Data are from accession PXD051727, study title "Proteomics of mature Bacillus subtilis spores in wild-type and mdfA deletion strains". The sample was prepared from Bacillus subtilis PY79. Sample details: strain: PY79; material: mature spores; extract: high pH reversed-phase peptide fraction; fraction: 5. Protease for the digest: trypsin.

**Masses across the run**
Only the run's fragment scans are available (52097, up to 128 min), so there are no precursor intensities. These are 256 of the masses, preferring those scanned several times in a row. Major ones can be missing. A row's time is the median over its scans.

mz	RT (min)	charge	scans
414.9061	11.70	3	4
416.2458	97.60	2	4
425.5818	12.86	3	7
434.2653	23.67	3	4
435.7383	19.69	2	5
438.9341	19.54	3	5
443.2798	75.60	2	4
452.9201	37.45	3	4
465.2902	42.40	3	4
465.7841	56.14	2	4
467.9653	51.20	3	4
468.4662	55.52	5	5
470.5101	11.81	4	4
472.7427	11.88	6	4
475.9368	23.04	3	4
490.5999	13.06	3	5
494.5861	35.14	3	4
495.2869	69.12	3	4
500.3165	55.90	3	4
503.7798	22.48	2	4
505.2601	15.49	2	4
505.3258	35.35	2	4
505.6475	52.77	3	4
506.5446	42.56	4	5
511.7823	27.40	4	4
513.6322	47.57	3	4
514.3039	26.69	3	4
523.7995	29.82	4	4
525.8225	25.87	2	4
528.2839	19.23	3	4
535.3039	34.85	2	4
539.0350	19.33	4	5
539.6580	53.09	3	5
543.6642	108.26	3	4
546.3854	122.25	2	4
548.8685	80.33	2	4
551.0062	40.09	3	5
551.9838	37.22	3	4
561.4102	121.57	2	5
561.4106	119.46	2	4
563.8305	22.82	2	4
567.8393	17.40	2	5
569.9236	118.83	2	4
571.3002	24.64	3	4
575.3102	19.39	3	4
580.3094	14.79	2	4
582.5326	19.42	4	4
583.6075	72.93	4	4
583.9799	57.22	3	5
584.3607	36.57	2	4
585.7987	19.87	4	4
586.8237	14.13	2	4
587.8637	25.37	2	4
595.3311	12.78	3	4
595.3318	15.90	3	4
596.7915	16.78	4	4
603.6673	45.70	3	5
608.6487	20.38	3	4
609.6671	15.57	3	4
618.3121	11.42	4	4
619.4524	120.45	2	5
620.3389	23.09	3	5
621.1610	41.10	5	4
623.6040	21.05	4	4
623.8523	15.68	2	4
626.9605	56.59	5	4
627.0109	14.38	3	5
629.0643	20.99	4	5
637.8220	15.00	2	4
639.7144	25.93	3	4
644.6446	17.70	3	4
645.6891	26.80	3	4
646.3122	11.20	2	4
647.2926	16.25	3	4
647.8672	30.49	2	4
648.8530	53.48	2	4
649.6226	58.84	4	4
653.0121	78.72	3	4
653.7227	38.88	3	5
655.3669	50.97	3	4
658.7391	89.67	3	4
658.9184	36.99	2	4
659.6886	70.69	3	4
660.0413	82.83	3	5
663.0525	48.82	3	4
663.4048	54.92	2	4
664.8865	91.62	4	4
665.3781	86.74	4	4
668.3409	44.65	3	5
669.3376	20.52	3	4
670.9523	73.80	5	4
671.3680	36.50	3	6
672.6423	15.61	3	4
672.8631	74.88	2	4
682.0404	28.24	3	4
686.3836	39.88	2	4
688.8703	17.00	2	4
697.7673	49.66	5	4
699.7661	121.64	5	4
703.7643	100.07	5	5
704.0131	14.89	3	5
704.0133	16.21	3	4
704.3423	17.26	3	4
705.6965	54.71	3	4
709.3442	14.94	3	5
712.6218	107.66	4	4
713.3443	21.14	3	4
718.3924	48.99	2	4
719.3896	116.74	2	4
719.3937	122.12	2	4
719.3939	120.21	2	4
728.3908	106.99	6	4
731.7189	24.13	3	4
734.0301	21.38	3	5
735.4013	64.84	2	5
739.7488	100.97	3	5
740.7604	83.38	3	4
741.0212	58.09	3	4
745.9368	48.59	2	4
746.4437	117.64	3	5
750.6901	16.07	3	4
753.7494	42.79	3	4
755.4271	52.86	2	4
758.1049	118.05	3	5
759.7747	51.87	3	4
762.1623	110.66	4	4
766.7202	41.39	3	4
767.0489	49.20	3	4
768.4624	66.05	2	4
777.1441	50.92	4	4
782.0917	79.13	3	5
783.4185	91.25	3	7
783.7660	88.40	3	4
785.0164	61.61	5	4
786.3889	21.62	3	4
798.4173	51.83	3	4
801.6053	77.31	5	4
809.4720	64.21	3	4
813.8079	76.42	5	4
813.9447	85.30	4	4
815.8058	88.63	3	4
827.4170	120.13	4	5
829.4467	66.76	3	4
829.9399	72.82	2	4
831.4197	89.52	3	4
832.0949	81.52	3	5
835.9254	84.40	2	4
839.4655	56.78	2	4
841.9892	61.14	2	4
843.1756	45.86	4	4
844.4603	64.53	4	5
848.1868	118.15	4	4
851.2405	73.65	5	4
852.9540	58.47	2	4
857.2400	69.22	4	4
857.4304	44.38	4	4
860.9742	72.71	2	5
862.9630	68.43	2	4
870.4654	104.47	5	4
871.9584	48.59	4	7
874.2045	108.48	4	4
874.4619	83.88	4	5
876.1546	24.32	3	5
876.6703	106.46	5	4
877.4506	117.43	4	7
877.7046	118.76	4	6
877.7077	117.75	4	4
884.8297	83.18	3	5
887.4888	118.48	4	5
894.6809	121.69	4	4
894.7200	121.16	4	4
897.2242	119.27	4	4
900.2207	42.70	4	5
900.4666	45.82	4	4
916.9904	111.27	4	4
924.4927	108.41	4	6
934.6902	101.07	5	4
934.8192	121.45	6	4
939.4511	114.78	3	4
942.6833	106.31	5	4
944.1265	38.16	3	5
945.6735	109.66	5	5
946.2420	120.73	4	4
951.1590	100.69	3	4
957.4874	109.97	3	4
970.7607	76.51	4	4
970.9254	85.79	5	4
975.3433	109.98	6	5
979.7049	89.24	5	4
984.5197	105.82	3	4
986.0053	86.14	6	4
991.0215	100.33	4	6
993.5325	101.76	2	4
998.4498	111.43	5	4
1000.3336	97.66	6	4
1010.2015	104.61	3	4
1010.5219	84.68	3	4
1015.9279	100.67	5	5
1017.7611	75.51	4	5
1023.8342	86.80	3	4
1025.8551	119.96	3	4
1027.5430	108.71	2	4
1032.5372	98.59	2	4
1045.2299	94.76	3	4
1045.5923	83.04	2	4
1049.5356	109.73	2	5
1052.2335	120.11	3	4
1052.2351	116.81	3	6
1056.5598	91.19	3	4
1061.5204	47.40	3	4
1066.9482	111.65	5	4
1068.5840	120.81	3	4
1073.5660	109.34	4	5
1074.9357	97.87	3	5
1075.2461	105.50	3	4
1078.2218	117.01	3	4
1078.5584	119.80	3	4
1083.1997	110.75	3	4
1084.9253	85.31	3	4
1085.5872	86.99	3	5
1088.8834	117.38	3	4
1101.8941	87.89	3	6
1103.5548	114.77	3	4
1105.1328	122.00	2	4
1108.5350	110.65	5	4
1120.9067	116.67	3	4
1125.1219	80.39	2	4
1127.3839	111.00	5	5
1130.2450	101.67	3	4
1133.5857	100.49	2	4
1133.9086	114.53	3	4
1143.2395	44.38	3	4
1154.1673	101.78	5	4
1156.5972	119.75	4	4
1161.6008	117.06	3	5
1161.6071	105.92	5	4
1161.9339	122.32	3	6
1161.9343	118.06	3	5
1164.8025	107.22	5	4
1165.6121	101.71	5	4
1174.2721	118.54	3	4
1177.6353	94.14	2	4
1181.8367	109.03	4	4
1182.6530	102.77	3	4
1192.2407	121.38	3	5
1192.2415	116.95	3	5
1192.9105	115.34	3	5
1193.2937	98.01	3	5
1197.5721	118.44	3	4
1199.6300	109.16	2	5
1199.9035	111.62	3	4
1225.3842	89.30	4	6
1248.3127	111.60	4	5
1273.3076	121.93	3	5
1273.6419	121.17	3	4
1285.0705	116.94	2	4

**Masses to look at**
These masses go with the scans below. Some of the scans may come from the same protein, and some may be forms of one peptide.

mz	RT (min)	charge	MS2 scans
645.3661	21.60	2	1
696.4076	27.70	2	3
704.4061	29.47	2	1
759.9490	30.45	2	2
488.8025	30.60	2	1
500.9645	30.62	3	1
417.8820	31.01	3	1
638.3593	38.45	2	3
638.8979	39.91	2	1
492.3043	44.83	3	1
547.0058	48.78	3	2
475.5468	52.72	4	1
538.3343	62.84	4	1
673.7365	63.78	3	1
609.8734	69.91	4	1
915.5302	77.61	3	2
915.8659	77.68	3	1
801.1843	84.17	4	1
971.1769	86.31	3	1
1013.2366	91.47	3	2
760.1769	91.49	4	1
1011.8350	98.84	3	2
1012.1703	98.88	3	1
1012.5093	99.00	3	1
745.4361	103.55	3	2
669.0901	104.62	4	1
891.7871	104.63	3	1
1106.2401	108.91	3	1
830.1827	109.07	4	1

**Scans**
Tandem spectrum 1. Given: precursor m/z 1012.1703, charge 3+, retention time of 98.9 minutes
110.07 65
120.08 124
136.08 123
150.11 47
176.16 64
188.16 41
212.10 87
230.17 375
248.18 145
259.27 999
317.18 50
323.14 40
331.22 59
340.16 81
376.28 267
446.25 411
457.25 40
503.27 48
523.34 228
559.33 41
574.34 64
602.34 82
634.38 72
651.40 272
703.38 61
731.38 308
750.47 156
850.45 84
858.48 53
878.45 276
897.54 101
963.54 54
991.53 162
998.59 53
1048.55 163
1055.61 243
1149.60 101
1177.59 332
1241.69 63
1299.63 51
Peak assignments: y1 +K(tmt) = 376.28; y2 +F = 523.34; y3 +Q = 651.40; y4 +V = 750.47; y5 +F = 897.54; y6 +T = 998.59; y7 +G = 1055.61; y8 +W = 1241.69; b1 +(tmt)-T = 331.22; b2 +N(deam) = 446.25; b3 +G = 503.27; b4 +V = 602.34; b5 +E = 731.38; b6 +F = 878.45; b7 +L = 991.53; b8 +G = 1048.55; b9 +E = 1177.59; y3-NH3 = 634.38; a4 = 574.34; a5 = 703.38; a6 = 850.45; a7 = 963.54; a9 = 1149.60; imm. F = 120.08; intact tag = 230.17
Peptide: (tmt)-TN(deam)GVEFLGEPN(deam)QM(ox)EWGTFVQFK(tmt)
Posterior probability: 0.50
Not ruled out: (tmt)-TN(deam)GVEFLGEPNQM(ox)EWGTFVQFK(tmt) picked at isotope +1 - 0.35; (tmt)-TN(deam)GVEFLGEPNQ(deam)M(ox)EWGTFVQFK(tmt) - 0.15

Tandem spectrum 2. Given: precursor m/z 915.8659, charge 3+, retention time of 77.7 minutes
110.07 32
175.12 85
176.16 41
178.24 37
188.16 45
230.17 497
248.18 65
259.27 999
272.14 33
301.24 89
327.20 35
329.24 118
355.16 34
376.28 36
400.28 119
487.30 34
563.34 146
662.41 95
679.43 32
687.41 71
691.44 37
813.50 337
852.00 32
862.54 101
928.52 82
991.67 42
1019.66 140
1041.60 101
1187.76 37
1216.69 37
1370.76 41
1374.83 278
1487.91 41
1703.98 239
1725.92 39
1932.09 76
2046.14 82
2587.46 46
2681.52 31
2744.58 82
Peak assignments: y1 +R = 175.12; y4 +VVN = 487.30; y7 +NVI = 813.50; y8 +N(deam) = 928.52; y9 +L = 1041.60; y12 +LTD = 1370.76; b1 +(tmt)-V = 329.24; b2 +A = 400.28; b3 +Y = 563.34; b4 +V = 662.41; b5 +K(tmt) = 1019.66; b7 +PA = 1187.76; b9^2+ +AD = 687.41; b12^2+ +LTD = 852.00; y2-NH3 = 272.14; a1 = 301.24; a5 = 991.67; internal NVI = 327.20; internal PAAD = 355.16; internal AYVK(tmt) = 691.44; intact tag = 230.17
Peptide: (tmt)-VAYVK(tmt)PAADLTDLN(deam)NVIVVNR picked at isotope +2
Posterior probability: 0.90

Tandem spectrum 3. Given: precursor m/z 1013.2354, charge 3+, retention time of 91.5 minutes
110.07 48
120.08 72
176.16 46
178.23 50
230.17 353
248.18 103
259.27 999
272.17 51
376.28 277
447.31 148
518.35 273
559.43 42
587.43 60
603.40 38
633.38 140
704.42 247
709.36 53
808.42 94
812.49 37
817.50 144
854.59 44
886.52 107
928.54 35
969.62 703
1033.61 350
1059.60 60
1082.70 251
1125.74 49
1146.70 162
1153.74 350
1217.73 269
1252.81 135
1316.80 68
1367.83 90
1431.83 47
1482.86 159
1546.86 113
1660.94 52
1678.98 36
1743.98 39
Peak assignments: y1 +K(tmt) = 376.28; y2 +A = 447.31; y3 +A = 518.35; y4 +D = 633.38; y5 +A = 704.42; y6 +L = 817.50; y8 +NQ = 1059.60; b1 +(tmt)-K(tmt) = 587.43; b5 = 1033.61; b6 +L = 1146.70; b7 +A = 1217.73; b8 +V = 1316.80; b9 +N(deam) = 1431.83; b10 +D = 1546.86; y7-NH3 = 928.54; b4-CH4SO = 854.59; b5-CH4SO = 969.62; b6-CH4SO = 1082.70; b7-CH4SO = 1153.74; b8-CH4SO = 1252.81; b9-CH4SO = 1367.83; b10-CH4SO = 1482.86; a1 = 559.43; imm. F = 120.08; intact tag = 230.17
Peptide: (tmt)-K(tmt)M(ox)LADLAVN(deam)DLTAFNQLADAAK(tmt)
Posterior probability: 0.98

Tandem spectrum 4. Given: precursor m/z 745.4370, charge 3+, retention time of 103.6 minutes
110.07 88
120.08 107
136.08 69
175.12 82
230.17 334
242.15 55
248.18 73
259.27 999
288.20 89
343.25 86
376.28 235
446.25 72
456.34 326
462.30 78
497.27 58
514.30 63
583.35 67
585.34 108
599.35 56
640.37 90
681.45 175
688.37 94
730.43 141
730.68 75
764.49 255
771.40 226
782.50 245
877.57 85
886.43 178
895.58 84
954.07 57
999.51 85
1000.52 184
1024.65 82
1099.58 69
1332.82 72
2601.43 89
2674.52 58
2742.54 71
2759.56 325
Peak assignments: y1 +R = 175.12; y2 +I = 288.20; y4 +PE = 514.30; y5 +A = 585.34; y7 +GE = 771.40; y8 +N(deam) = 886.43; y9 +L = 999.51; b1 +(tmt)-I = 343.25; b2 +I = 456.34; b4 +PQ = 681.45; b5 +T = 782.50; b6 +I = 895.58; y4-NH3 = 497.27; b5-H2O = 764.49; b6-H2O = 877.57; intact tag = 230.17
Peptide: (tmt)-IIPQTIQLVLN(deam)GEAPEIR
Posterior probability: 0.99

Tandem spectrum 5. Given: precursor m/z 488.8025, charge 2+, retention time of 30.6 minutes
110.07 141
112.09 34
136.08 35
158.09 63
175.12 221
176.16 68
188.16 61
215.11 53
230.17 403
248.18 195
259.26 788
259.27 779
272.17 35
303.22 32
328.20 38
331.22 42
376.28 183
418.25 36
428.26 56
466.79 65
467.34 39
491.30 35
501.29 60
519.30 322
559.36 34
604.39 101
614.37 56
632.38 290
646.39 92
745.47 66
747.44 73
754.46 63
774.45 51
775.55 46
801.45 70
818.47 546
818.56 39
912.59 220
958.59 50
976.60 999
Peak assignments: y1 +R = 175.12; y5 = 559.36; y6 +S = 646.39; b1 +(tmt)-T = 331.22; b2 +S = 418.25; b3 +T = 519.30; b4 +I = 632.38; b5 +I = 745.47; y1-NH3 = 158.09; y2-NH3 = 215.11; y3-NH3 = 328.20; b3-H2O = 501.29; b4-H2O = 614.37; a1 = 303.22; a3 = 491.30; a4 = 604.39; p = 976.60; imm. R-NH3 = 112.09; intact tag = 230.17
Peptide: (tmt)-TSTIIGR
Posterior probability: 0.50
Not ruled out: (tmt)-TSTLLGR - 0.50
The I/L forms fit the peaks equally well.

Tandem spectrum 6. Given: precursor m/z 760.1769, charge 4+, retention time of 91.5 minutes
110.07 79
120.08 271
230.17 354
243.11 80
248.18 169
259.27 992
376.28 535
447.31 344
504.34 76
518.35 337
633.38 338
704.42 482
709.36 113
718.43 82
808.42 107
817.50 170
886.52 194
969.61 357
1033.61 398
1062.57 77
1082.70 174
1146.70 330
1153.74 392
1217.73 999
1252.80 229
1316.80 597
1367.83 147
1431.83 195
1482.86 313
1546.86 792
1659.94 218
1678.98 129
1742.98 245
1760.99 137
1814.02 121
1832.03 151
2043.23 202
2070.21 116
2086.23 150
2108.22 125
The same neutral mass as scan 3, at another charge and at about the same time. Shared peaks include scan 3's b9, b10, y1, y2, y3, y4, y5 and y6.
Peak assignments: y1 +K(tmt) = 376.28; y2 +A = 447.31; y3 +A = 518.35; y4 +D = 633.38; y5 +A = 704.42; y6 +L = 817.50; b5 = 1033.61; b6 +L = 1146.70; b7 +A = 1217.73; b8 +V = 1316.80; b9 +N(deam) = 1431.83; b10 +D = 1546.86; b11 +L = 1659.94; b12 +T = 1760.99; b13 +A = 1832.03; b5-CH4SO = 969.61; b6-CH4SO = 1082.70; b7-CH4SO = 1153.74; b8-CH4SO = 1252.80; b9-CH4SO = 1367.83; b10-CH4SO = 1482.86; b12-H2O = 1742.98; b13-H2O = 1814.02; internal NQ = 243.11; imm. F = 120.08; intact tag = 230.17
Peptide: (tmt)-K(tmt)M(ox)LADLAVN(deam)DLTAFNQLADAAK(tmt)
Posterior probability: 0.98

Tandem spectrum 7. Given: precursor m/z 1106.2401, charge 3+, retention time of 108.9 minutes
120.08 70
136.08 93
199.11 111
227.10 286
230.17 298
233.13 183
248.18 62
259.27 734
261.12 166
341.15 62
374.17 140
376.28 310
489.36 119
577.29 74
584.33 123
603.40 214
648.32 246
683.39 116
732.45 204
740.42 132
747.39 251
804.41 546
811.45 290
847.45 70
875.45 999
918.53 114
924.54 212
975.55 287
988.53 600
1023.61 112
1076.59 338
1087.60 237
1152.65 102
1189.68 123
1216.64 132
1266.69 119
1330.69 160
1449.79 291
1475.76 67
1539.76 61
Peak assignments: y1 +K(tmt) = 376.28; y2 +L = 489.36; y3 +N = 603.40; y4 +E = 732.45; y5 +W = 918.53; y6 +G = 975.55; y7 +T = 1076.59; y8 +L = 1189.68; y10 +PY = 1449.79; b3 +(tmt)-AM(ox)E = 577.29; b4 +A = 648.32; b5 +V = 747.39; b6 +G = 804.41; b7 +A = 875.45; b8 +I = 988.53; b9 +V = 1087.60; b10 +E = 1216.64; b11 +N = 1330.69; b4-CH4SO = 584.33; b5-CH4SO = 683.39; b6-CH4SO = 740.42; b7-CH4SO = 811.45; b8-CH4SO = 924.54; b9-CH4SO = 1023.61; b10-CH4SO = 1152.65; b11-CH4SO = 1266.69; b13-NH3 = 1539.76; a7 = 847.45; internal PE-CO = 199.11; internal PE = 227.10; internal YP-CO = 233.13; internal YP = 261.12; internal ENP = 341.15; internal PEF = 374.17; imm. F = 120.08; imm. Y = 136.08; intact tag = 230.17
Peptide: (tmt)-AM(ox)EAVGAIVENPEFYPYLTGWENLK(tmt) picked at isotope +1
Posterior probability: 0.99

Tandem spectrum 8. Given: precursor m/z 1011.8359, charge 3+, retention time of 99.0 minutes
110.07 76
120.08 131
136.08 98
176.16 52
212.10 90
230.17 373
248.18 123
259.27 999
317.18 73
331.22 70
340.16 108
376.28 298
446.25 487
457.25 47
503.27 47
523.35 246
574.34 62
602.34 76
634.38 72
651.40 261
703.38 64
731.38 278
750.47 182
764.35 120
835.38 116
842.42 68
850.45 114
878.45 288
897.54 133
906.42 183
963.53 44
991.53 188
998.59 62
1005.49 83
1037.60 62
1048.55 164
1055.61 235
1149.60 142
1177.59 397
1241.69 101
Peak assignments: y1 +K(tmt) = 376.28; y2 +F = 523.35; y3 +Q = 651.40; y4 +V = 750.47; y5 +F = 897.54; y6 +T = 998.59; y7 +G = 1055.61; y8 +W = 1241.69; b1 +(tmt)-T = 331.22; b2 +N(deam) = 446.25; b3 +G = 503.27; b4 +V = 602.34; b5 +E = 731.38; b6 +F = 878.45; b7 +L = 991.53; b8 +G = 1048.55; b9 +E = 1177.59; y3-NH3 = 634.38; y7-H2O = 1037.60; a4 = 574.34; a5 = 703.38; a6 = 850.45; a7 = 963.53; a9 = 1149.60; internal PN = 212.10; internal PNQ = 340.16; imm. F = 120.08; intact tag = 230.17
Peptide: (tmt)-TN(deam)GVEFLGEPNQM(ox)EWGTFVQFK(tmt)
Posterior probability: 0.95

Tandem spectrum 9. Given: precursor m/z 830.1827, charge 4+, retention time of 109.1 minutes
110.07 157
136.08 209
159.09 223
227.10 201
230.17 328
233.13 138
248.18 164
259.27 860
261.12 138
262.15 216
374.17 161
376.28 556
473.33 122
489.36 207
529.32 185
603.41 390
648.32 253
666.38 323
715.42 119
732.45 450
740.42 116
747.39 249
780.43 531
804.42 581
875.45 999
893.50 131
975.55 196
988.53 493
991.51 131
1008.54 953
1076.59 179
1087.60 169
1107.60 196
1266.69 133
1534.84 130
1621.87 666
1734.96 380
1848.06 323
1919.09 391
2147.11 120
Peak assignments: y1 +K(tmt) = 376.28; y2 +L = 489.36; y3 +N = 603.41; y4 +E = 732.45; y6 +GW = 975.55; y7 +T = 1076.59; b4 = 648.32; b5 +V = 747.39; b6 +G = 804.42; b7 +A = 875.45; b8 +I = 988.53; b9 +V = 1087.60; y4-NH3 = 715.42; b6-CH4SO = 740.42; b11-CH4SO = 1266.69; internal PE = 227.10; internal YP-CO = 233.13; internal YP = 261.12; internal PEF = 374.17; imm. Y = 136.08; imm. W = 159.09; intact tag = 230.17
Peptide: (tmt)-AM(ox)EAVGAIVENPEFYPYLTGWENLK(tmt) picked at isotope +2
Posterior probability: 0.95

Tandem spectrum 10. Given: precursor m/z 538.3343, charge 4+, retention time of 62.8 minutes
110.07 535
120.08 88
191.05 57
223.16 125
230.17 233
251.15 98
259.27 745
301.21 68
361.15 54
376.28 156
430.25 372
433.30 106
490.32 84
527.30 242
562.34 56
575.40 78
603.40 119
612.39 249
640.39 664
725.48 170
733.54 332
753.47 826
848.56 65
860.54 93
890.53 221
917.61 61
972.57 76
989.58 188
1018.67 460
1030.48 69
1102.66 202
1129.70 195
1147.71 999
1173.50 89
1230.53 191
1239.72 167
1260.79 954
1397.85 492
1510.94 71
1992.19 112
Peak assignments: y1 +K(tmt) = 376.28; y2 +K(tmt) = 733.54; y3 +D = 848.56; y5 +GL = 1018.67; y6 +E = 1147.71; y7 +I = 1260.79; y8 +H = 1397.85; y9 +L = 1510.94; b1 +(tmt)-A = 301.21; b2 +E = 430.25; b3 +P = 527.30; b4 +I = 640.39; b5 +L = 753.47; b6 +H = 890.53; y6-H2O = 1129.70; a4 = 612.39; a5 = 725.48; internal LH-CO = 223.16; internal LH = 251.15; imm. H = 110.07; intact tag = 230.17
Peptide: (tmt)-AEPILHIEGLDK(tmt)K(tmt)
Posterior probability: 0.99

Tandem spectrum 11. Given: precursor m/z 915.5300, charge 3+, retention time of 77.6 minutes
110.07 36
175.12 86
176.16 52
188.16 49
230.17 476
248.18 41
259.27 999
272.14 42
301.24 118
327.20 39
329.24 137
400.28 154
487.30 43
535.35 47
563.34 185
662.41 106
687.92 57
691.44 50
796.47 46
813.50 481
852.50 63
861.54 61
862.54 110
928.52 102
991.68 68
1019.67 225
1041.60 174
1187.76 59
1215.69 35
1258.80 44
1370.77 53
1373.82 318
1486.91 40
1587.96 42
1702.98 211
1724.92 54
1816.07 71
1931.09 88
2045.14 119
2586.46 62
Peak assignments: y1 +R = 175.12; y4 +VVN = 487.30; y7 +NVI = 813.50; y8 +N(deam) = 928.52; y9 +L = 1041.60; y12 +LTD = 1370.77; y16 = 1724.92; b1 +(tmt)-V = 329.24; b2 +A = 400.28; b3 +Y = 563.34; b4 +V = 662.41; b5 +K(tmt) = 1019.67; b7 +PA = 1187.76; b8 +A = 1258.80; b9 +D = 1373.82; b10 +L = 1486.91; b11 +T = 1587.96; b12 +D = 1702.98; b13 +L = 1816.07; b14 +N(deam) = 1931.09; b15 +N = 2045.14; y2-NH3 = 272.14; y7-NH3 = 796.47; a1 = 301.24; a3 = 535.35; a5 = 991.68; internal NVI = 327.20; internal AYVK(tmt) = 691.44; intact tag = 230.17
Peptide: (tmt)-VAYVK(tmt)PAADLTDLN(deam)NVIVVNR picked at isotope +1
Posterior probability: 0.90

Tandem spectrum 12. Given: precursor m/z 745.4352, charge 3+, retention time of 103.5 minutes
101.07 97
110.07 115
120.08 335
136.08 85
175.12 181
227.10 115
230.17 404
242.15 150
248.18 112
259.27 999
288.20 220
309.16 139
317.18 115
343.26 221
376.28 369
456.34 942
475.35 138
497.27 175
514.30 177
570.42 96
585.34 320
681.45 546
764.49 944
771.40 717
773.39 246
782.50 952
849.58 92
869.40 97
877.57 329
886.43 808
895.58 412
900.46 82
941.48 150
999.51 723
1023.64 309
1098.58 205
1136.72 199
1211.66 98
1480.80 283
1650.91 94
The same precursor as scan 4 and at about the same time. Recurring here: that scan's b6, y1, y2, y4, y5, y7, y8 and y9.
Peak assignments: y1 +R = 175.12; y2 +I = 288.20; y4 +PE = 514.30; y5 +A = 585.34; y7 +GE = 771.40; y8 +N(deam) = 886.43; y9 +L = 999.51; y10 +V = 1098.58; y11 +L = 1211.66; b1 +(tmt)-I = 343.26; b2 +I = 456.34; b4 +PQ = 681.45; b5 +T = 782.50; b6 +I = 895.58; b7 +Q = 1023.64; b8 +L = 1136.72; y4-NH3 = 497.27; y8-NH3 = 869.40; b5-H2O = 764.49; b6-H2O = 877.57; internal PE = 227.10; internal IQ = 242.15; imm. Q = 101.07; intact tag = 230.17
Peptide: (tmt)-IIPQTIQLVLN(deam)GEAPEIR
Posterior probability: 0.99

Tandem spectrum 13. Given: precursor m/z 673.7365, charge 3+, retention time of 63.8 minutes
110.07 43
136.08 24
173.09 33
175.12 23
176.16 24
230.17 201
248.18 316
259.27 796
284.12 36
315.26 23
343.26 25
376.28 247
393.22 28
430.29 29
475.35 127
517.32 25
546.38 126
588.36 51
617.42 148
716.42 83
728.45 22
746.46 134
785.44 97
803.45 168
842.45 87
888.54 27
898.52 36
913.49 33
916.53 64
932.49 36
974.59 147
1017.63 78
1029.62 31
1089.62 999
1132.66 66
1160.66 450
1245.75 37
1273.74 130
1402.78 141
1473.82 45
Peak assignments: y1 +K(tmt) = 376.28; y3 +IQ = 617.42; y4 +E = 746.46; y7 +W(ox)AL = 1132.66; y8 +I = 1245.75; b7 = 1089.62; b8 +A = 1160.66; b9 +L = 1273.74; b10 +E = 1402.78; y4-H2O = 728.45; y10-H2O^2+ = 716.42; intact tag = 230.17
Peptide: (tmt)-QVLGFIW(ox)ALEIQK(tmt)
Posterior probability: 0.90

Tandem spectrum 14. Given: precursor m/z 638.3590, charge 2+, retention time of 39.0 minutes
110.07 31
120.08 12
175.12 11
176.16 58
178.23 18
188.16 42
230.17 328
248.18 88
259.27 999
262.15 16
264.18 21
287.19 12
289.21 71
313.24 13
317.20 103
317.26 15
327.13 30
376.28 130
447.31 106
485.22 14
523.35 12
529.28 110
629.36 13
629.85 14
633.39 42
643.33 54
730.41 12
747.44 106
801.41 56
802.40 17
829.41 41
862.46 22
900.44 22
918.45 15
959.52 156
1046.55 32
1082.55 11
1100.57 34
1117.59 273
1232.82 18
Peak assignments: y1 +K(tmt) = 376.28; y2 +A = 447.31; y3 +W = 633.39; y4 +N = 747.44; y5 +D = 862.46; y6 +P = 959.52; b1 +(tmt)-S = 317.20; b3 +PD = 529.28; b4 +N = 643.33; b5 +W = 829.41; b6 +A = 900.44; y4-NH3 = 730.41; a1 = 289.21; a5 = 801.41; p-H2O^2+ = 629.36; p-NH3^2+ = 629.85; internal PDN = 327.13; intact tag = 230.17
Peptide: (tmt)-SPDNWAK(tmt)
Posterior probability: 0.99

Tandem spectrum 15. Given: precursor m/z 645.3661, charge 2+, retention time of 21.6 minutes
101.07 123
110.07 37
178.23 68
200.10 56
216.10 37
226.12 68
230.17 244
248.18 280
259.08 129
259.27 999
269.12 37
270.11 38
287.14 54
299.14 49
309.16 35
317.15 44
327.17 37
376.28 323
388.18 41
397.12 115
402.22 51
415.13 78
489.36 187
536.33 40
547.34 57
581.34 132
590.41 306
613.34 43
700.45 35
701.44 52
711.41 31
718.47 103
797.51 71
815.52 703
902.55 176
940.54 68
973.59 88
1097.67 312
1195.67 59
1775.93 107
Peak assignments: y1 +K(tmt) = 376.28; y2 +I = 489.36; y3 +T = 590.41; y4 +Q = 718.47; y5 +P = 815.52; y6 +S = 902.55; y7 +A = 973.59; b3 +TSQ = 317.15; b4 +A = 388.18; y4-H2O = 700.45; y4-NH3 = 701.44; y5-H2O = 797.51; b3-H2O = 299.14; internal SQA-H2O = 269.12; internal SQA = 287.14; internal PQT-H2O = 309.16; internal PQT = 327.17; imm. Q = 101.07; intact tag = 230.17
Peptide: TSQASPQTIK(tmt)
Posterior probability: 0.99

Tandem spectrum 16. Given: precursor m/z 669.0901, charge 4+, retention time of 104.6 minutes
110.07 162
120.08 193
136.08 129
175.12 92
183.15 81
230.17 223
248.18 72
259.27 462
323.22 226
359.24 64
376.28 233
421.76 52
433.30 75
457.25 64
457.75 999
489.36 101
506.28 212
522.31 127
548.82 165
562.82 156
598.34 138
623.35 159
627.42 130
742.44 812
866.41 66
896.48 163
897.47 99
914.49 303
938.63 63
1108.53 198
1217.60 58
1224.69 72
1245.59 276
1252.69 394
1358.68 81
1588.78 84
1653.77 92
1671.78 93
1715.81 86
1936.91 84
Peak assignments: y1 +R = 175.12; y3 +LA = 359.24; y4 +Y = 522.31; y5 +T = 623.35; b5 = 866.41; b7 +LE = 1108.53; b8 +H = 1245.59; b9 +I = 1358.68; b11-H2O = 1588.78; a8 = 1217.60; imm. H = 110.07; imm. F = 120.08; imm. Y = 136.08; intact tag = 230.17
Peptide: (tmt)-NFC(cam)SQLEHIFTVDDLTYLAR picked at isotope +2
Posterior probability: 0.90

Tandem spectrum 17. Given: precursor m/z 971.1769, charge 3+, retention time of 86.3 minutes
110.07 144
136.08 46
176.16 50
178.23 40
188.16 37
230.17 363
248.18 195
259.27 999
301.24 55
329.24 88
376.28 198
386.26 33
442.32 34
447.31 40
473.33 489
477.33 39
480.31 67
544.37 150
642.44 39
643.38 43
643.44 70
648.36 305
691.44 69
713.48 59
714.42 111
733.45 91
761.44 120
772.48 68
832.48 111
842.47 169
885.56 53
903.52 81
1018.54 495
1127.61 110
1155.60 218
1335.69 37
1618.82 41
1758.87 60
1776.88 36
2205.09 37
Peak assignments: y1 +K(tmt) = 376.28; y2 +P = 473.33; y3 +A = 544.37; y4 +V = 643.44; y5 +E = 772.48; y6 +L = 885.56; b1 +(tmt)-V = 329.24; b2 +G = 386.26; b4 +FD = 648.36; b5 +I = 761.44; b6 +A = 832.48; b7 +A = 903.52; b8 +D = 1018.54; b9 +H = 1155.60; b11-CH4SO = 1335.69; b14-CH4SO = 1618.82; b16-CH4SO = 1776.88; b19-CH4SO = 2205.09; a1 = 301.24; a5 = 733.45; a9 = 1127.61; imm. H = 110.07; intact tag = 230.17
Peptide: (tmt)-VGFDIAADHPM(ox)GPEASWLEVAPK(tmt)
Posterior probability: 0.99

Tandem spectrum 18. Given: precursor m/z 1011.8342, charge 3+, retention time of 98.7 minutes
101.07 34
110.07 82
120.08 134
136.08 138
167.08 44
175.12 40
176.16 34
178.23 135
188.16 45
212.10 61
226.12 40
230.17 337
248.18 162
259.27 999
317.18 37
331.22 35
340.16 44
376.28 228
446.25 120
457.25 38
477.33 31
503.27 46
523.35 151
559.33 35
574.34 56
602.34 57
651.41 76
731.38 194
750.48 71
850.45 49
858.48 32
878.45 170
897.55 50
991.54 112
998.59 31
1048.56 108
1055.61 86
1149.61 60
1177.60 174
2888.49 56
The same precursor as scan 8 and at about the same time. Shared peaks include scan 8's b9, y1, y2, y3, y4, y5, y6 and y7.
Peak assignments: y1 +K(tmt) = 376.28; y2 +F = 523.35; y3 +Q = 651.41; y4 +V = 750.48; y5 +F = 897.55; y6 +T = 998.59; y7 +G = 1055.61; b1 +(tmt)-T = 331.22; b2 +N(deam) = 446.25; b3 +G = 503.27; b4 +V = 602.34; b5 +E = 731.38; b6 +F = 878.45; b7 +L = 991.54; b8 +G = 1048.56; b9 +E = 1177.60; a4 = 574.34; a6 = 850.45; a9 = 1149.61; internal PN = 212.10; internal PNQ = 340.16; imm. Q = 101.07; imm. F = 120.08; intact tag = 230.17
Peptide: (tmt)-TN(deam)GVEFLGEPNQM(ox)EWGTFVQFK(tmt)
Posterior probability: 0.90
Not ruled out: (tmt)-TN(deam)GVEFLGEPNQMEW(ox)GTFVQFK(tmt) - 0.10
The doubt is over which residue is modified.

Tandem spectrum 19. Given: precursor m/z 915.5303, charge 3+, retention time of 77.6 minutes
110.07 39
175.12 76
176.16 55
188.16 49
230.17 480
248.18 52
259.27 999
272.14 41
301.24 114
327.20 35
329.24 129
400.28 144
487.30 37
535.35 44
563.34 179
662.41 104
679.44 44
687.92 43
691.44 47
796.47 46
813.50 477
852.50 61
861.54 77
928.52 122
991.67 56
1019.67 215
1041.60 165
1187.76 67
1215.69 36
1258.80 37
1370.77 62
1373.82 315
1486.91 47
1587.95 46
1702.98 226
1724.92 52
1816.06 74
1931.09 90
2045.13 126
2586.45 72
Peak assignments: y1 +R = 175.12; y4 +VVN = 487.30; y7 +NVI = 813.50; y8 +N(deam) = 928.52; y9 +L = 1041.60; y12 +LTD = 1370.77; y16 = 1724.92; b1 +(tmt)-V = 329.24; b2 +A = 400.28; b3 +Y = 563.34; b4 +V = 662.41; b5 +K(tmt) = 1019.67; b7 +PA = 1187.76; b8 +A = 1258.80; b9 +D = 1373.82; b10 +L = 1486.91; b11 +T = 1587.95; b12 +D = 1702.98; b13 +L = 1816.06; b14 +N(deam) = 1931.09; b15 +N = 2045.13; y2-NH3 = 272.14; y7-NH3 = 796.47; a1 = 301.24; a3 = 535.35; a5 = 991.67; internal NVI = 327.20; internal AYVK(tmt) = 691.44; intact tag = 230.17
Peptide: (tmt)-VAYVK(tmt)PAADLTDLN(deam)NVIVVNR picked at isotope +1
Posterior probability: 0.90

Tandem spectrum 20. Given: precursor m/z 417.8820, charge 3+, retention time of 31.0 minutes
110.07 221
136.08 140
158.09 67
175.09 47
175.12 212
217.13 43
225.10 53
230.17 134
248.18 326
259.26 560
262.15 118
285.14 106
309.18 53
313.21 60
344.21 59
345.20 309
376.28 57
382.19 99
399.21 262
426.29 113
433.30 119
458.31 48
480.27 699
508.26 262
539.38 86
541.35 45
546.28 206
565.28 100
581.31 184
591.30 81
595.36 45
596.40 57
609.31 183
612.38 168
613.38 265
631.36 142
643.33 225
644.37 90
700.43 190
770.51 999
Peak assignments: -
Peptide: no reliable match

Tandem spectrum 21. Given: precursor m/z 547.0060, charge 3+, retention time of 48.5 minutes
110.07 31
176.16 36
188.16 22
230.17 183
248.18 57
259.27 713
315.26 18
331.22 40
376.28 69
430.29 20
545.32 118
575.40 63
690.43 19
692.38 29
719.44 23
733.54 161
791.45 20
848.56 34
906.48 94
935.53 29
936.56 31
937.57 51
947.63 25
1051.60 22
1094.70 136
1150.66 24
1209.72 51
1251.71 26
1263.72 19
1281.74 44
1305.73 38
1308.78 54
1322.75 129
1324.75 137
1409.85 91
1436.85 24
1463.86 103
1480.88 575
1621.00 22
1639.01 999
Peak assignments: -
Peptide: no confident match

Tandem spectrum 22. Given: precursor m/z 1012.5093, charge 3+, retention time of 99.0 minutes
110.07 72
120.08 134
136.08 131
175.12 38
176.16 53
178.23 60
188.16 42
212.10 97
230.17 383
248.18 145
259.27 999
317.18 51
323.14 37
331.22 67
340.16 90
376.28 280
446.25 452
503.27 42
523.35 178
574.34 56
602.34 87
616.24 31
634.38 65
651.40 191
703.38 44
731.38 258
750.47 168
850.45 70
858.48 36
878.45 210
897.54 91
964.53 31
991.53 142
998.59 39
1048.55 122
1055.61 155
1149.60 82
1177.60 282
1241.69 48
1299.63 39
Peak assignments: y1 +K(tmt) = 376.28; y2 +F = 523.35; y3 +Q = 651.40; y4 +V = 750.47; y5 +F = 897.54; y6 +T = 998.59; y7 +G = 1055.61; y8 +W = 1241.69; b1 +(tmt)-T = 331.22; b2 +N(deam) = 446.25; b3 +G = 503.27; b4 +V = 602.34; b5 +E = 731.38; b6 +F = 878.45; b7 +L = 991.53; b8 +G = 1048.55; b9 +E = 1177.60; y3-NH3 = 634.38; a4 = 574.34; a5 = 703.38; a6 = 850.45; a9 = 1149.60; internal PN = 212.10; internal PNQ = 340.16; internal PNQM(ox)E = 616.24; imm. F = 120.08; intact tag = 230.17
Peptide: (tmt)-TN(deam)GVEFLGEPNQM(ox)EWGTFVQFK(tmt) picked at isotope +2
Posterior probability: 0.90

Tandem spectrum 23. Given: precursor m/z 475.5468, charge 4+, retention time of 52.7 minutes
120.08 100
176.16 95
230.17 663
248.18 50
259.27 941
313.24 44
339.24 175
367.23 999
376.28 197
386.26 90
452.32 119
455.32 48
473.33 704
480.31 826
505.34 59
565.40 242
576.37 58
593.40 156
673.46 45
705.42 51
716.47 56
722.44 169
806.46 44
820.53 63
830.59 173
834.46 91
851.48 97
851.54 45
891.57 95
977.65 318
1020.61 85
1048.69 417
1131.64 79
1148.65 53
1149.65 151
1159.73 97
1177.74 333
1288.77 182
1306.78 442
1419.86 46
Peak assignments: y1 +K(tmt) = 376.28; y2 +P = 473.33; y3 +K(tmt) = 830.59; y4 +F = 977.65; y5 +A = 1048.69; y6 +E = 1177.74; y7 +E = 1306.78; y8 +I = 1419.86; b1 +(tmt)-H = 367.23; b2 +L = 480.31; b3 +I = 593.40; b4 +E = 722.44; b5 +E = 851.48; y2-H2O = 455.32; y6-H2O = 1159.73; y7-H2O = 1288.77; b8-NH3^2+ = 705.42; a1 = 339.24; a2 = 452.32; a3 = 565.40; internal FK(tmt) = 505.34; internal AFK(tmt) = 576.37; imm. F = 120.08; intact tag = 230.17
Peptide: (tmt)-HLIEEAFK(tmt)PK(tmt)
Posterior probability: 0.99

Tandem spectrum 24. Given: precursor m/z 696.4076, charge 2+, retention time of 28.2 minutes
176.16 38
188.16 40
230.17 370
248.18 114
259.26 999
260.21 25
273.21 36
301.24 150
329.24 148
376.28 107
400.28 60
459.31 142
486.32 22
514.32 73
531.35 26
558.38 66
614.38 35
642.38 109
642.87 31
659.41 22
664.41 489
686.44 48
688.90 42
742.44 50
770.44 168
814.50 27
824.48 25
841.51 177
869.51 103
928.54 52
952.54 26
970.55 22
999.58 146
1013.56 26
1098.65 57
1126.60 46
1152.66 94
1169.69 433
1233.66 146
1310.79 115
Peak assignments: y1 +K(tmt) = 376.28; b1 +(tmt)-V = 329.24; b2 +A = 400.28; b3 +N = 514.32; b4 +Q = 642.38; b5 +Q = 770.44; b6 +V = 869.51; y2-CH4SO = 459.31; y3-CH4SO = 558.38; y4-CH4SO = 686.44; y5-CH4SO = 814.50; y6-CH4SO = 928.54; y7-CH4SO = 999.58; b7-CH4SO = 952.54; a1 = 301.24; a3 = 486.32; a4 = 614.38; a5 = 742.44; a6 = 841.51; p-CH4SO^2+ = 664.41; intact tag = 230.17
Peptide: (tmt)-VANQQVM(ox)K(tmt)
Posterior probability: 0.99

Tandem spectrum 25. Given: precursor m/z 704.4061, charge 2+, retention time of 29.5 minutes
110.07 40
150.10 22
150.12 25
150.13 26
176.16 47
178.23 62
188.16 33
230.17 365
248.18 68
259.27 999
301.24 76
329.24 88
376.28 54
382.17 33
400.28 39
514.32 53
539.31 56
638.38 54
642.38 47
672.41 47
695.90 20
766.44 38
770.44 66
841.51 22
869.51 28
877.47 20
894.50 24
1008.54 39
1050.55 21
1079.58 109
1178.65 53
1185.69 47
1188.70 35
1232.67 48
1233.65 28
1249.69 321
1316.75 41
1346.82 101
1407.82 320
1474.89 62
Relative to scan 24, this peptide measures about 16.00 Da heavier. Recurring here: scan 24's b1, b2, b3, b4, b5, b6 and y1.
Peak assignments: y1 +K(tmt) = 376.28; y2 +M(diox) = 539.31; y3 +V = 638.38; y4 +Q = 766.44; y5 +Q = 894.50; y6 +N = 1008.54; y7 +A = 1079.58; b1 +(tmt)-V = 329.24; b2 +A = 400.28; b3 +N = 514.32; b4 +Q = 642.38; b5 +Q = 770.44; b6 +V = 869.51; y5-NH3 = 877.47; a1 = 301.24; a6 = 841.51; p-NH3^2+ = 695.90; p = 1407.82; intact tag = 230.17
Peptide: (tmt)-VANQQVM(diox)K(tmt)
Posterior probability: 0.90

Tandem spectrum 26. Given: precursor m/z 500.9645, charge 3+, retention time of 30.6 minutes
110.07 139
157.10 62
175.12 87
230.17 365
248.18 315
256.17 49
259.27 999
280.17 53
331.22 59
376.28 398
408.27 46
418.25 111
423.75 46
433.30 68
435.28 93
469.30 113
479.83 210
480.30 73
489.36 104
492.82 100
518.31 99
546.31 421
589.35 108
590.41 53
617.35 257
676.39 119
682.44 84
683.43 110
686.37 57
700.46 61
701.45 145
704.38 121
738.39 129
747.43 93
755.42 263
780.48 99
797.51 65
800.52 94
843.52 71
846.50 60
Peak assignments: y1 +K(tmt) = 376.28; y2 +I = 489.36; y4 +QT(-h2o) = 700.46; y5 +P = 797.51; b1 +(tmt)-T = 331.22; b2 +S = 418.25; b3 +Q = 546.31; b4 +A = 617.35; b5 +S = 704.38; y4-H2O = 682.44; y4-NH3 = 683.43; y5-NH3 = 780.48; b5-H2O = 686.37; a3 = 518.31; a4 = 589.35; a5 = 676.39; intact tag = 230.17
Peptide: (tmt)-TSQASPQT(-h2o)IK(tmt)
Posterior probability: 0.55
Not ruled out: something else - 0.45

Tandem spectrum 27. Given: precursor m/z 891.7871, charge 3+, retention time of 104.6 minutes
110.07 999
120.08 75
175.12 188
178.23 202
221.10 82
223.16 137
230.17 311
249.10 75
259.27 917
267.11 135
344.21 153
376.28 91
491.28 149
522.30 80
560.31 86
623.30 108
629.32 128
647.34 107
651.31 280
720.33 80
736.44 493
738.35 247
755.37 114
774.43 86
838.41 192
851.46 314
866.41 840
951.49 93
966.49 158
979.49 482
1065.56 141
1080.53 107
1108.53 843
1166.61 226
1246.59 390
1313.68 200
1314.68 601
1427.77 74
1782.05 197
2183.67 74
Peak assignments: y1 +R = 175.12; y4 +YLA = 522.30; y6 +LT = 736.44; y7 +D = 851.46; y8 +D = 966.49; y9 +V = 1065.56; y10 +T = 1166.61; y11 +F = 1313.68; b1 +(tmt)-N = 344.21; b2 +F = 491.28; b3 +C(cam) = 651.31; b4 +S = 738.35; b5 +Q = 866.41; b6 +L = 979.49; b7 +E = 1108.53; b8^2+ +H = 623.30; b4-H2O = 720.33; a5 = 838.41; a6 = 951.49; a7 = 1080.53; internal EH-H2O = 249.10; internal EH = 267.11; imm. H = 110.07; imm. F = 120.08; intact tag = 230.17; y11 isotope = 1314.68
Peptide: (tmt)-NFC(cam)SQLEHIFTVDDLTYLAR picked at isotope +2
Posterior probability: 0.99

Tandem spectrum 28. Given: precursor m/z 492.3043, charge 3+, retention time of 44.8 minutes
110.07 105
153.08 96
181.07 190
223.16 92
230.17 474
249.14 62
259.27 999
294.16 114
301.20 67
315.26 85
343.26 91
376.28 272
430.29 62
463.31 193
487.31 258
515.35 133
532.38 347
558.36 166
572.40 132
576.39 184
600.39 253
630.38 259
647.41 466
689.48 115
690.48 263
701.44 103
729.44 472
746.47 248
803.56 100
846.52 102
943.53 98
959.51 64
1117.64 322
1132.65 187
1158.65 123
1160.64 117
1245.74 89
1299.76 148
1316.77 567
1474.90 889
Peak assignments: y1 +K(tmt) = 376.28; y2 +R = 532.38; y3 +N(deam) = 647.41; y4 +V = 746.47; y8 = 1132.65; b1 +(tmt)-L = 343.26; b2 +S = 430.29; b3 +G = 487.31; b4 +I = 600.39; b5 +E = 729.44; b7 +VN(deam) = 943.53; y2-NH3 = 515.35; y3-NH3 = 630.38; a1 = 315.26; a4 = 572.40; a5 = 701.44; p = 1474.90; intact tag = 230.17
Peptide: (tmt)-LSGIEVN(deam)RK(tmt)
Posterior probability: 0.99

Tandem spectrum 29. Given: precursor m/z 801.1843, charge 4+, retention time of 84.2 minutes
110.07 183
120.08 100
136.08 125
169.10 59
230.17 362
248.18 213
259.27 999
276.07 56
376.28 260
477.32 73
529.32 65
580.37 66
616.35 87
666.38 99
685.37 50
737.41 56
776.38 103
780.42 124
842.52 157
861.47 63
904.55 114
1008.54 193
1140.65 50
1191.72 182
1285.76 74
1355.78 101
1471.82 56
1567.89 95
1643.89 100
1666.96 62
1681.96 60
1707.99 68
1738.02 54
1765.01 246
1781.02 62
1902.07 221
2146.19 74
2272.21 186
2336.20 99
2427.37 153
Peak assignments: -
Peptide: unidentified

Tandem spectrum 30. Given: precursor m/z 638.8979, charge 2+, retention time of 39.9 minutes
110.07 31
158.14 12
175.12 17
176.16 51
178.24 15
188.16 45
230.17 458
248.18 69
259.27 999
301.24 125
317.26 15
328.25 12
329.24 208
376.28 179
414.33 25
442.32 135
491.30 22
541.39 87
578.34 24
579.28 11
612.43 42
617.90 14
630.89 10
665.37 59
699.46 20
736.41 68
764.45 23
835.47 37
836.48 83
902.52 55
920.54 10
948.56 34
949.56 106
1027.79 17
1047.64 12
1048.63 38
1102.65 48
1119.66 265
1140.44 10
Peak assignments: y1 +K(tmt) = 376.28; y2 +D = 491.30; y3 +S = 578.34; y4 +S = 665.37; y5 +A = 736.41; y6 +V = 835.47; y7 +I = 948.56; b1 +(tmt)-V = 329.24; b2 +I = 442.32; b3 +V = 541.39; b4 +A = 612.43; b5 +S = 699.46; a1 = 301.24; a2 = 414.33; intact tag = 230.17
Peptide: (tmt)-VIVASSDK(tmt)
Posterior probability: 0.99

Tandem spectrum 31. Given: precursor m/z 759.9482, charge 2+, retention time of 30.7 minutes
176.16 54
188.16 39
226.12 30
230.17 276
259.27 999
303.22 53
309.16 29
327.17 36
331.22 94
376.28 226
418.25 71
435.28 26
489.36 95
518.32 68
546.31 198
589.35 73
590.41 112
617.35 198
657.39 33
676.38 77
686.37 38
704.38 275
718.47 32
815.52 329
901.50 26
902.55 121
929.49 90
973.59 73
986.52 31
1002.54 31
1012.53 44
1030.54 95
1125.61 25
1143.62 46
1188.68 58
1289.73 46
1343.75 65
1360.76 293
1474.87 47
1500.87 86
Against scan 15, the neutral mass is about 229.16 Da heavier. Recurring here: that scan's y1, y2, y3, y4, y5, y6 and y7. Moved by the same mass: scan 15's b3 to 546.31, b4 to 617.35.
Peak assignments: y1 +K(tmt) = 376.28; y2 +I = 489.36; y3 +T = 590.41; y4 +Q = 718.47; y5 +P = 815.52; y6 +S = 902.55; y7 +A = 973.59; y9 +SQ = 1188.68; b1 +(tmt)-T = 331.22; b2 +S = 418.25; b3 +Q = 546.31; b4 +A = 617.35; b5 +S = 704.38; b7 +PQ = 929.49; b8 +T = 1030.54; b9 +I = 1143.62; b5-H2O = 686.37; b8-H2O = 1012.53; b9-H2O = 1125.61; a1 = 303.22; a3 = 518.32; a4 = 589.35; a5 = 676.38; a7 = 901.50; a8 = 1002.54; internal PQ = 226.12; internal PQT-H2O = 309.16; internal PQT = 327.17; intact tag = 230.17
Peptide: (tmt)-TSQASPQTIK(tmt)
Posterior probability: 0.99

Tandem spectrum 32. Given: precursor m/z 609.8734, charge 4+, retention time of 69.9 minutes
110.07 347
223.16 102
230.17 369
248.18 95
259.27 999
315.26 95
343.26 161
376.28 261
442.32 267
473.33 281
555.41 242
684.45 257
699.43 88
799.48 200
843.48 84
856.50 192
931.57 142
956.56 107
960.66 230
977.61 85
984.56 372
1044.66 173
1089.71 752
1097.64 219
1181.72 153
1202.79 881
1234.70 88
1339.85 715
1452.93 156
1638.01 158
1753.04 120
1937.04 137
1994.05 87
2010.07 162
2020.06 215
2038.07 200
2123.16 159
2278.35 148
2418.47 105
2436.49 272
Peak assignments: y1 +K(tmt) = 376.28; y4 +NLK(tmt) = 960.66; y5 +E = 1089.71; y6 +I = 1202.79; y7 +H = 1339.85; y8 +L = 1452.93; y10 +GQ = 1638.01; y11 +N(deam) = 1753.04; b1 +(tmt)-I = 343.26; b2 +V = 442.32; b3 +I = 555.41; b4 +E = 684.45; b5 +N(deam) = 799.48; b6 +G = 856.50; b7 +Q = 984.56; b8 +L = 1097.64; b9 +H = 1234.70; b13-H2O^2+ = 843.48; a1 = 315.26; a7 = 956.56; p = 2436.49; imm. H = 110.07; intact tag = 230.17
Peptide: (tmt)-IVIEN(deam)GQLHIENLK(tmt)K(tmt)
Posterior probability: 0.99

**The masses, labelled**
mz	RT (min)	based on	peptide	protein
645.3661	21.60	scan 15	TSQASPQTIK(tmt)	yitS
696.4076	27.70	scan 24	(tmt)-VANQQVM(ox)K(tmt)	rplT
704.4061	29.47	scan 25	(tmt)-VANQQVM(diox)K(tmt)	rplT
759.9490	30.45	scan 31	(tmt)-TSQASPQTIK(tmt)	yitS
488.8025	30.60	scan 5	(tmt)-TSTIIGR (I or L uncertain)	adeR
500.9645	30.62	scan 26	(tmt)-TSQASPQT(-h2o)IK(tmt) (uncertain)	yitS, if the peptide is right
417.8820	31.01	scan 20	not assigned	-
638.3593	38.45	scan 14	(tmt)-SPDNWAK(tmt)	mreC
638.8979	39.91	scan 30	(tmt)-VIVASSDK(tmt)	yfnG
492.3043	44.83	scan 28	(tmt)-LSGIEVN(deam)RK(tmt)	rplT
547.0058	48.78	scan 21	not assigned	-
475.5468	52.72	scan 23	(tmt)-HLIEEAFK(tmt)PK(tmt)	yitS
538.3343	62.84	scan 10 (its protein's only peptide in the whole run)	(tmt)-AEPILHIEGLDK(tmt)K(tmt)	ydbJ (rests on one peptide)
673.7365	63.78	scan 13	(tmt)-QVLGFIW(ox)ALEIQK(tmt)	adeR
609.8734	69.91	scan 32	(tmt)-IVIEN(deam)GQLHIENLK(tmt)K(tmt)	ydfR
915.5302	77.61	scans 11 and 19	(tmt)-VAYVK(tmt)PAADLTDLN(deam)NVIVVNR picked at isotope +1	mreC
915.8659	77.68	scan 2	(tmt)-VAYVK(tmt)PAADLTDLN(deam)NVIVVNR picked at isotope +2	mreC
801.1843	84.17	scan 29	not assigned	-
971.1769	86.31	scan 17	(tmt)-VGFDIAADHPM(ox)GPEASWLEVAPK(tmt)	yetH
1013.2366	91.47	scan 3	(tmt)-K(tmt)M(ox)LADLAVN(deam)DLTAFNQLADAAK(tmt)	rplT
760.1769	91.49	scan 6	(tmt)-K(tmt)M(ox)LADLAVN(deam)DLTAFNQLADAAK(tmt)	rplT
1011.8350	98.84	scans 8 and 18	(tmt)-TN(deam)GVEFLGEPNQM(ox)EWGTFVQFK(tmt)	yetH
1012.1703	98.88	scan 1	(tmt)-TN(deam)GVEFLGEPN(deam)QM(ox)EWGTFVQFK(tmt) (modification uncertain)	yetH
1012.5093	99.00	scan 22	(tmt)-TN(deam)GVEFLGEPNQM(ox)EWGTFVQFK(tmt) picked at isotope +2	yetH
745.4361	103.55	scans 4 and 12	(tmt)-IIPQTIQLVLN(deam)GEAPEIR	yfnG
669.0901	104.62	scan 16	(tmt)-NFC(cam)SQLEHIFTVDDLTYLAR picked at isotope +2	yitS
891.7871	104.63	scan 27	(tmt)-NFC(cam)SQLEHIFTVDDLTYLAR picked at isotope +2	yitS
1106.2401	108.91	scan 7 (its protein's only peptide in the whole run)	(tmt)-AM(ox)EAVGAIVENPEFYPYLTGWENLK(tmt) picked at isotope +1	ydbJ (rests on one peptide)
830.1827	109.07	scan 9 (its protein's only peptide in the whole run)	(tmt)-AM(ox)EAVGAIVENPEFYPYLTGWENLK(tmt) picked at isotope +2	ydbJ (rests on one peptide)

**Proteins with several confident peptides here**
- Scans 1, 8, 17, 18 and 22: 2 peptides of Uncharacterized protein YetH (yetH, O31535). These scans cover residues 26-48 and 88-109 of its 120 residues.
- Scans 2, 11, 14 and 19: 2 peptides of Cell shape-determining protein MreC (mreC, Q01466). These scans cover residues 123-129 and 258-278 of its 290 residues.
- Scans 3, 6, 24, 25 and 28: 3 peptides of Large ribosomal subunit protein bL20 (rplT, P55873). These scans cover residues 34-41 and 85-114 of its 119 residues.
- Scans 4, 12 and 30: 2 peptides of Putative sugar dehydratase/epimerase YfnG (yfnG, O06485). These scans cover residues 123-130 and 193-210 of its 322 residues.
- Scans 5 and 13: 2 peptides of DNA-binding transcriptional activator AdeR (adeR, P71073). These scans cover residues 67-73 and 122-134 of its 422 residues.
- Scans 7, 9 and 10: 2 peptides of Uncharacterized ABC transporter ATP-binding protein YdbJ (ydbJ, P96605). These scans cover residues 2-14 and 76-100 of its 308 residues.
- Scans 15, 16, 23, 27 and 31: 3 peptides of DegV domain-containing protein YitS (yitS, P70945). These scans cover residues 60-69, 152-171 and 247-256 of its 283 residues. Scan 26 may belong here too.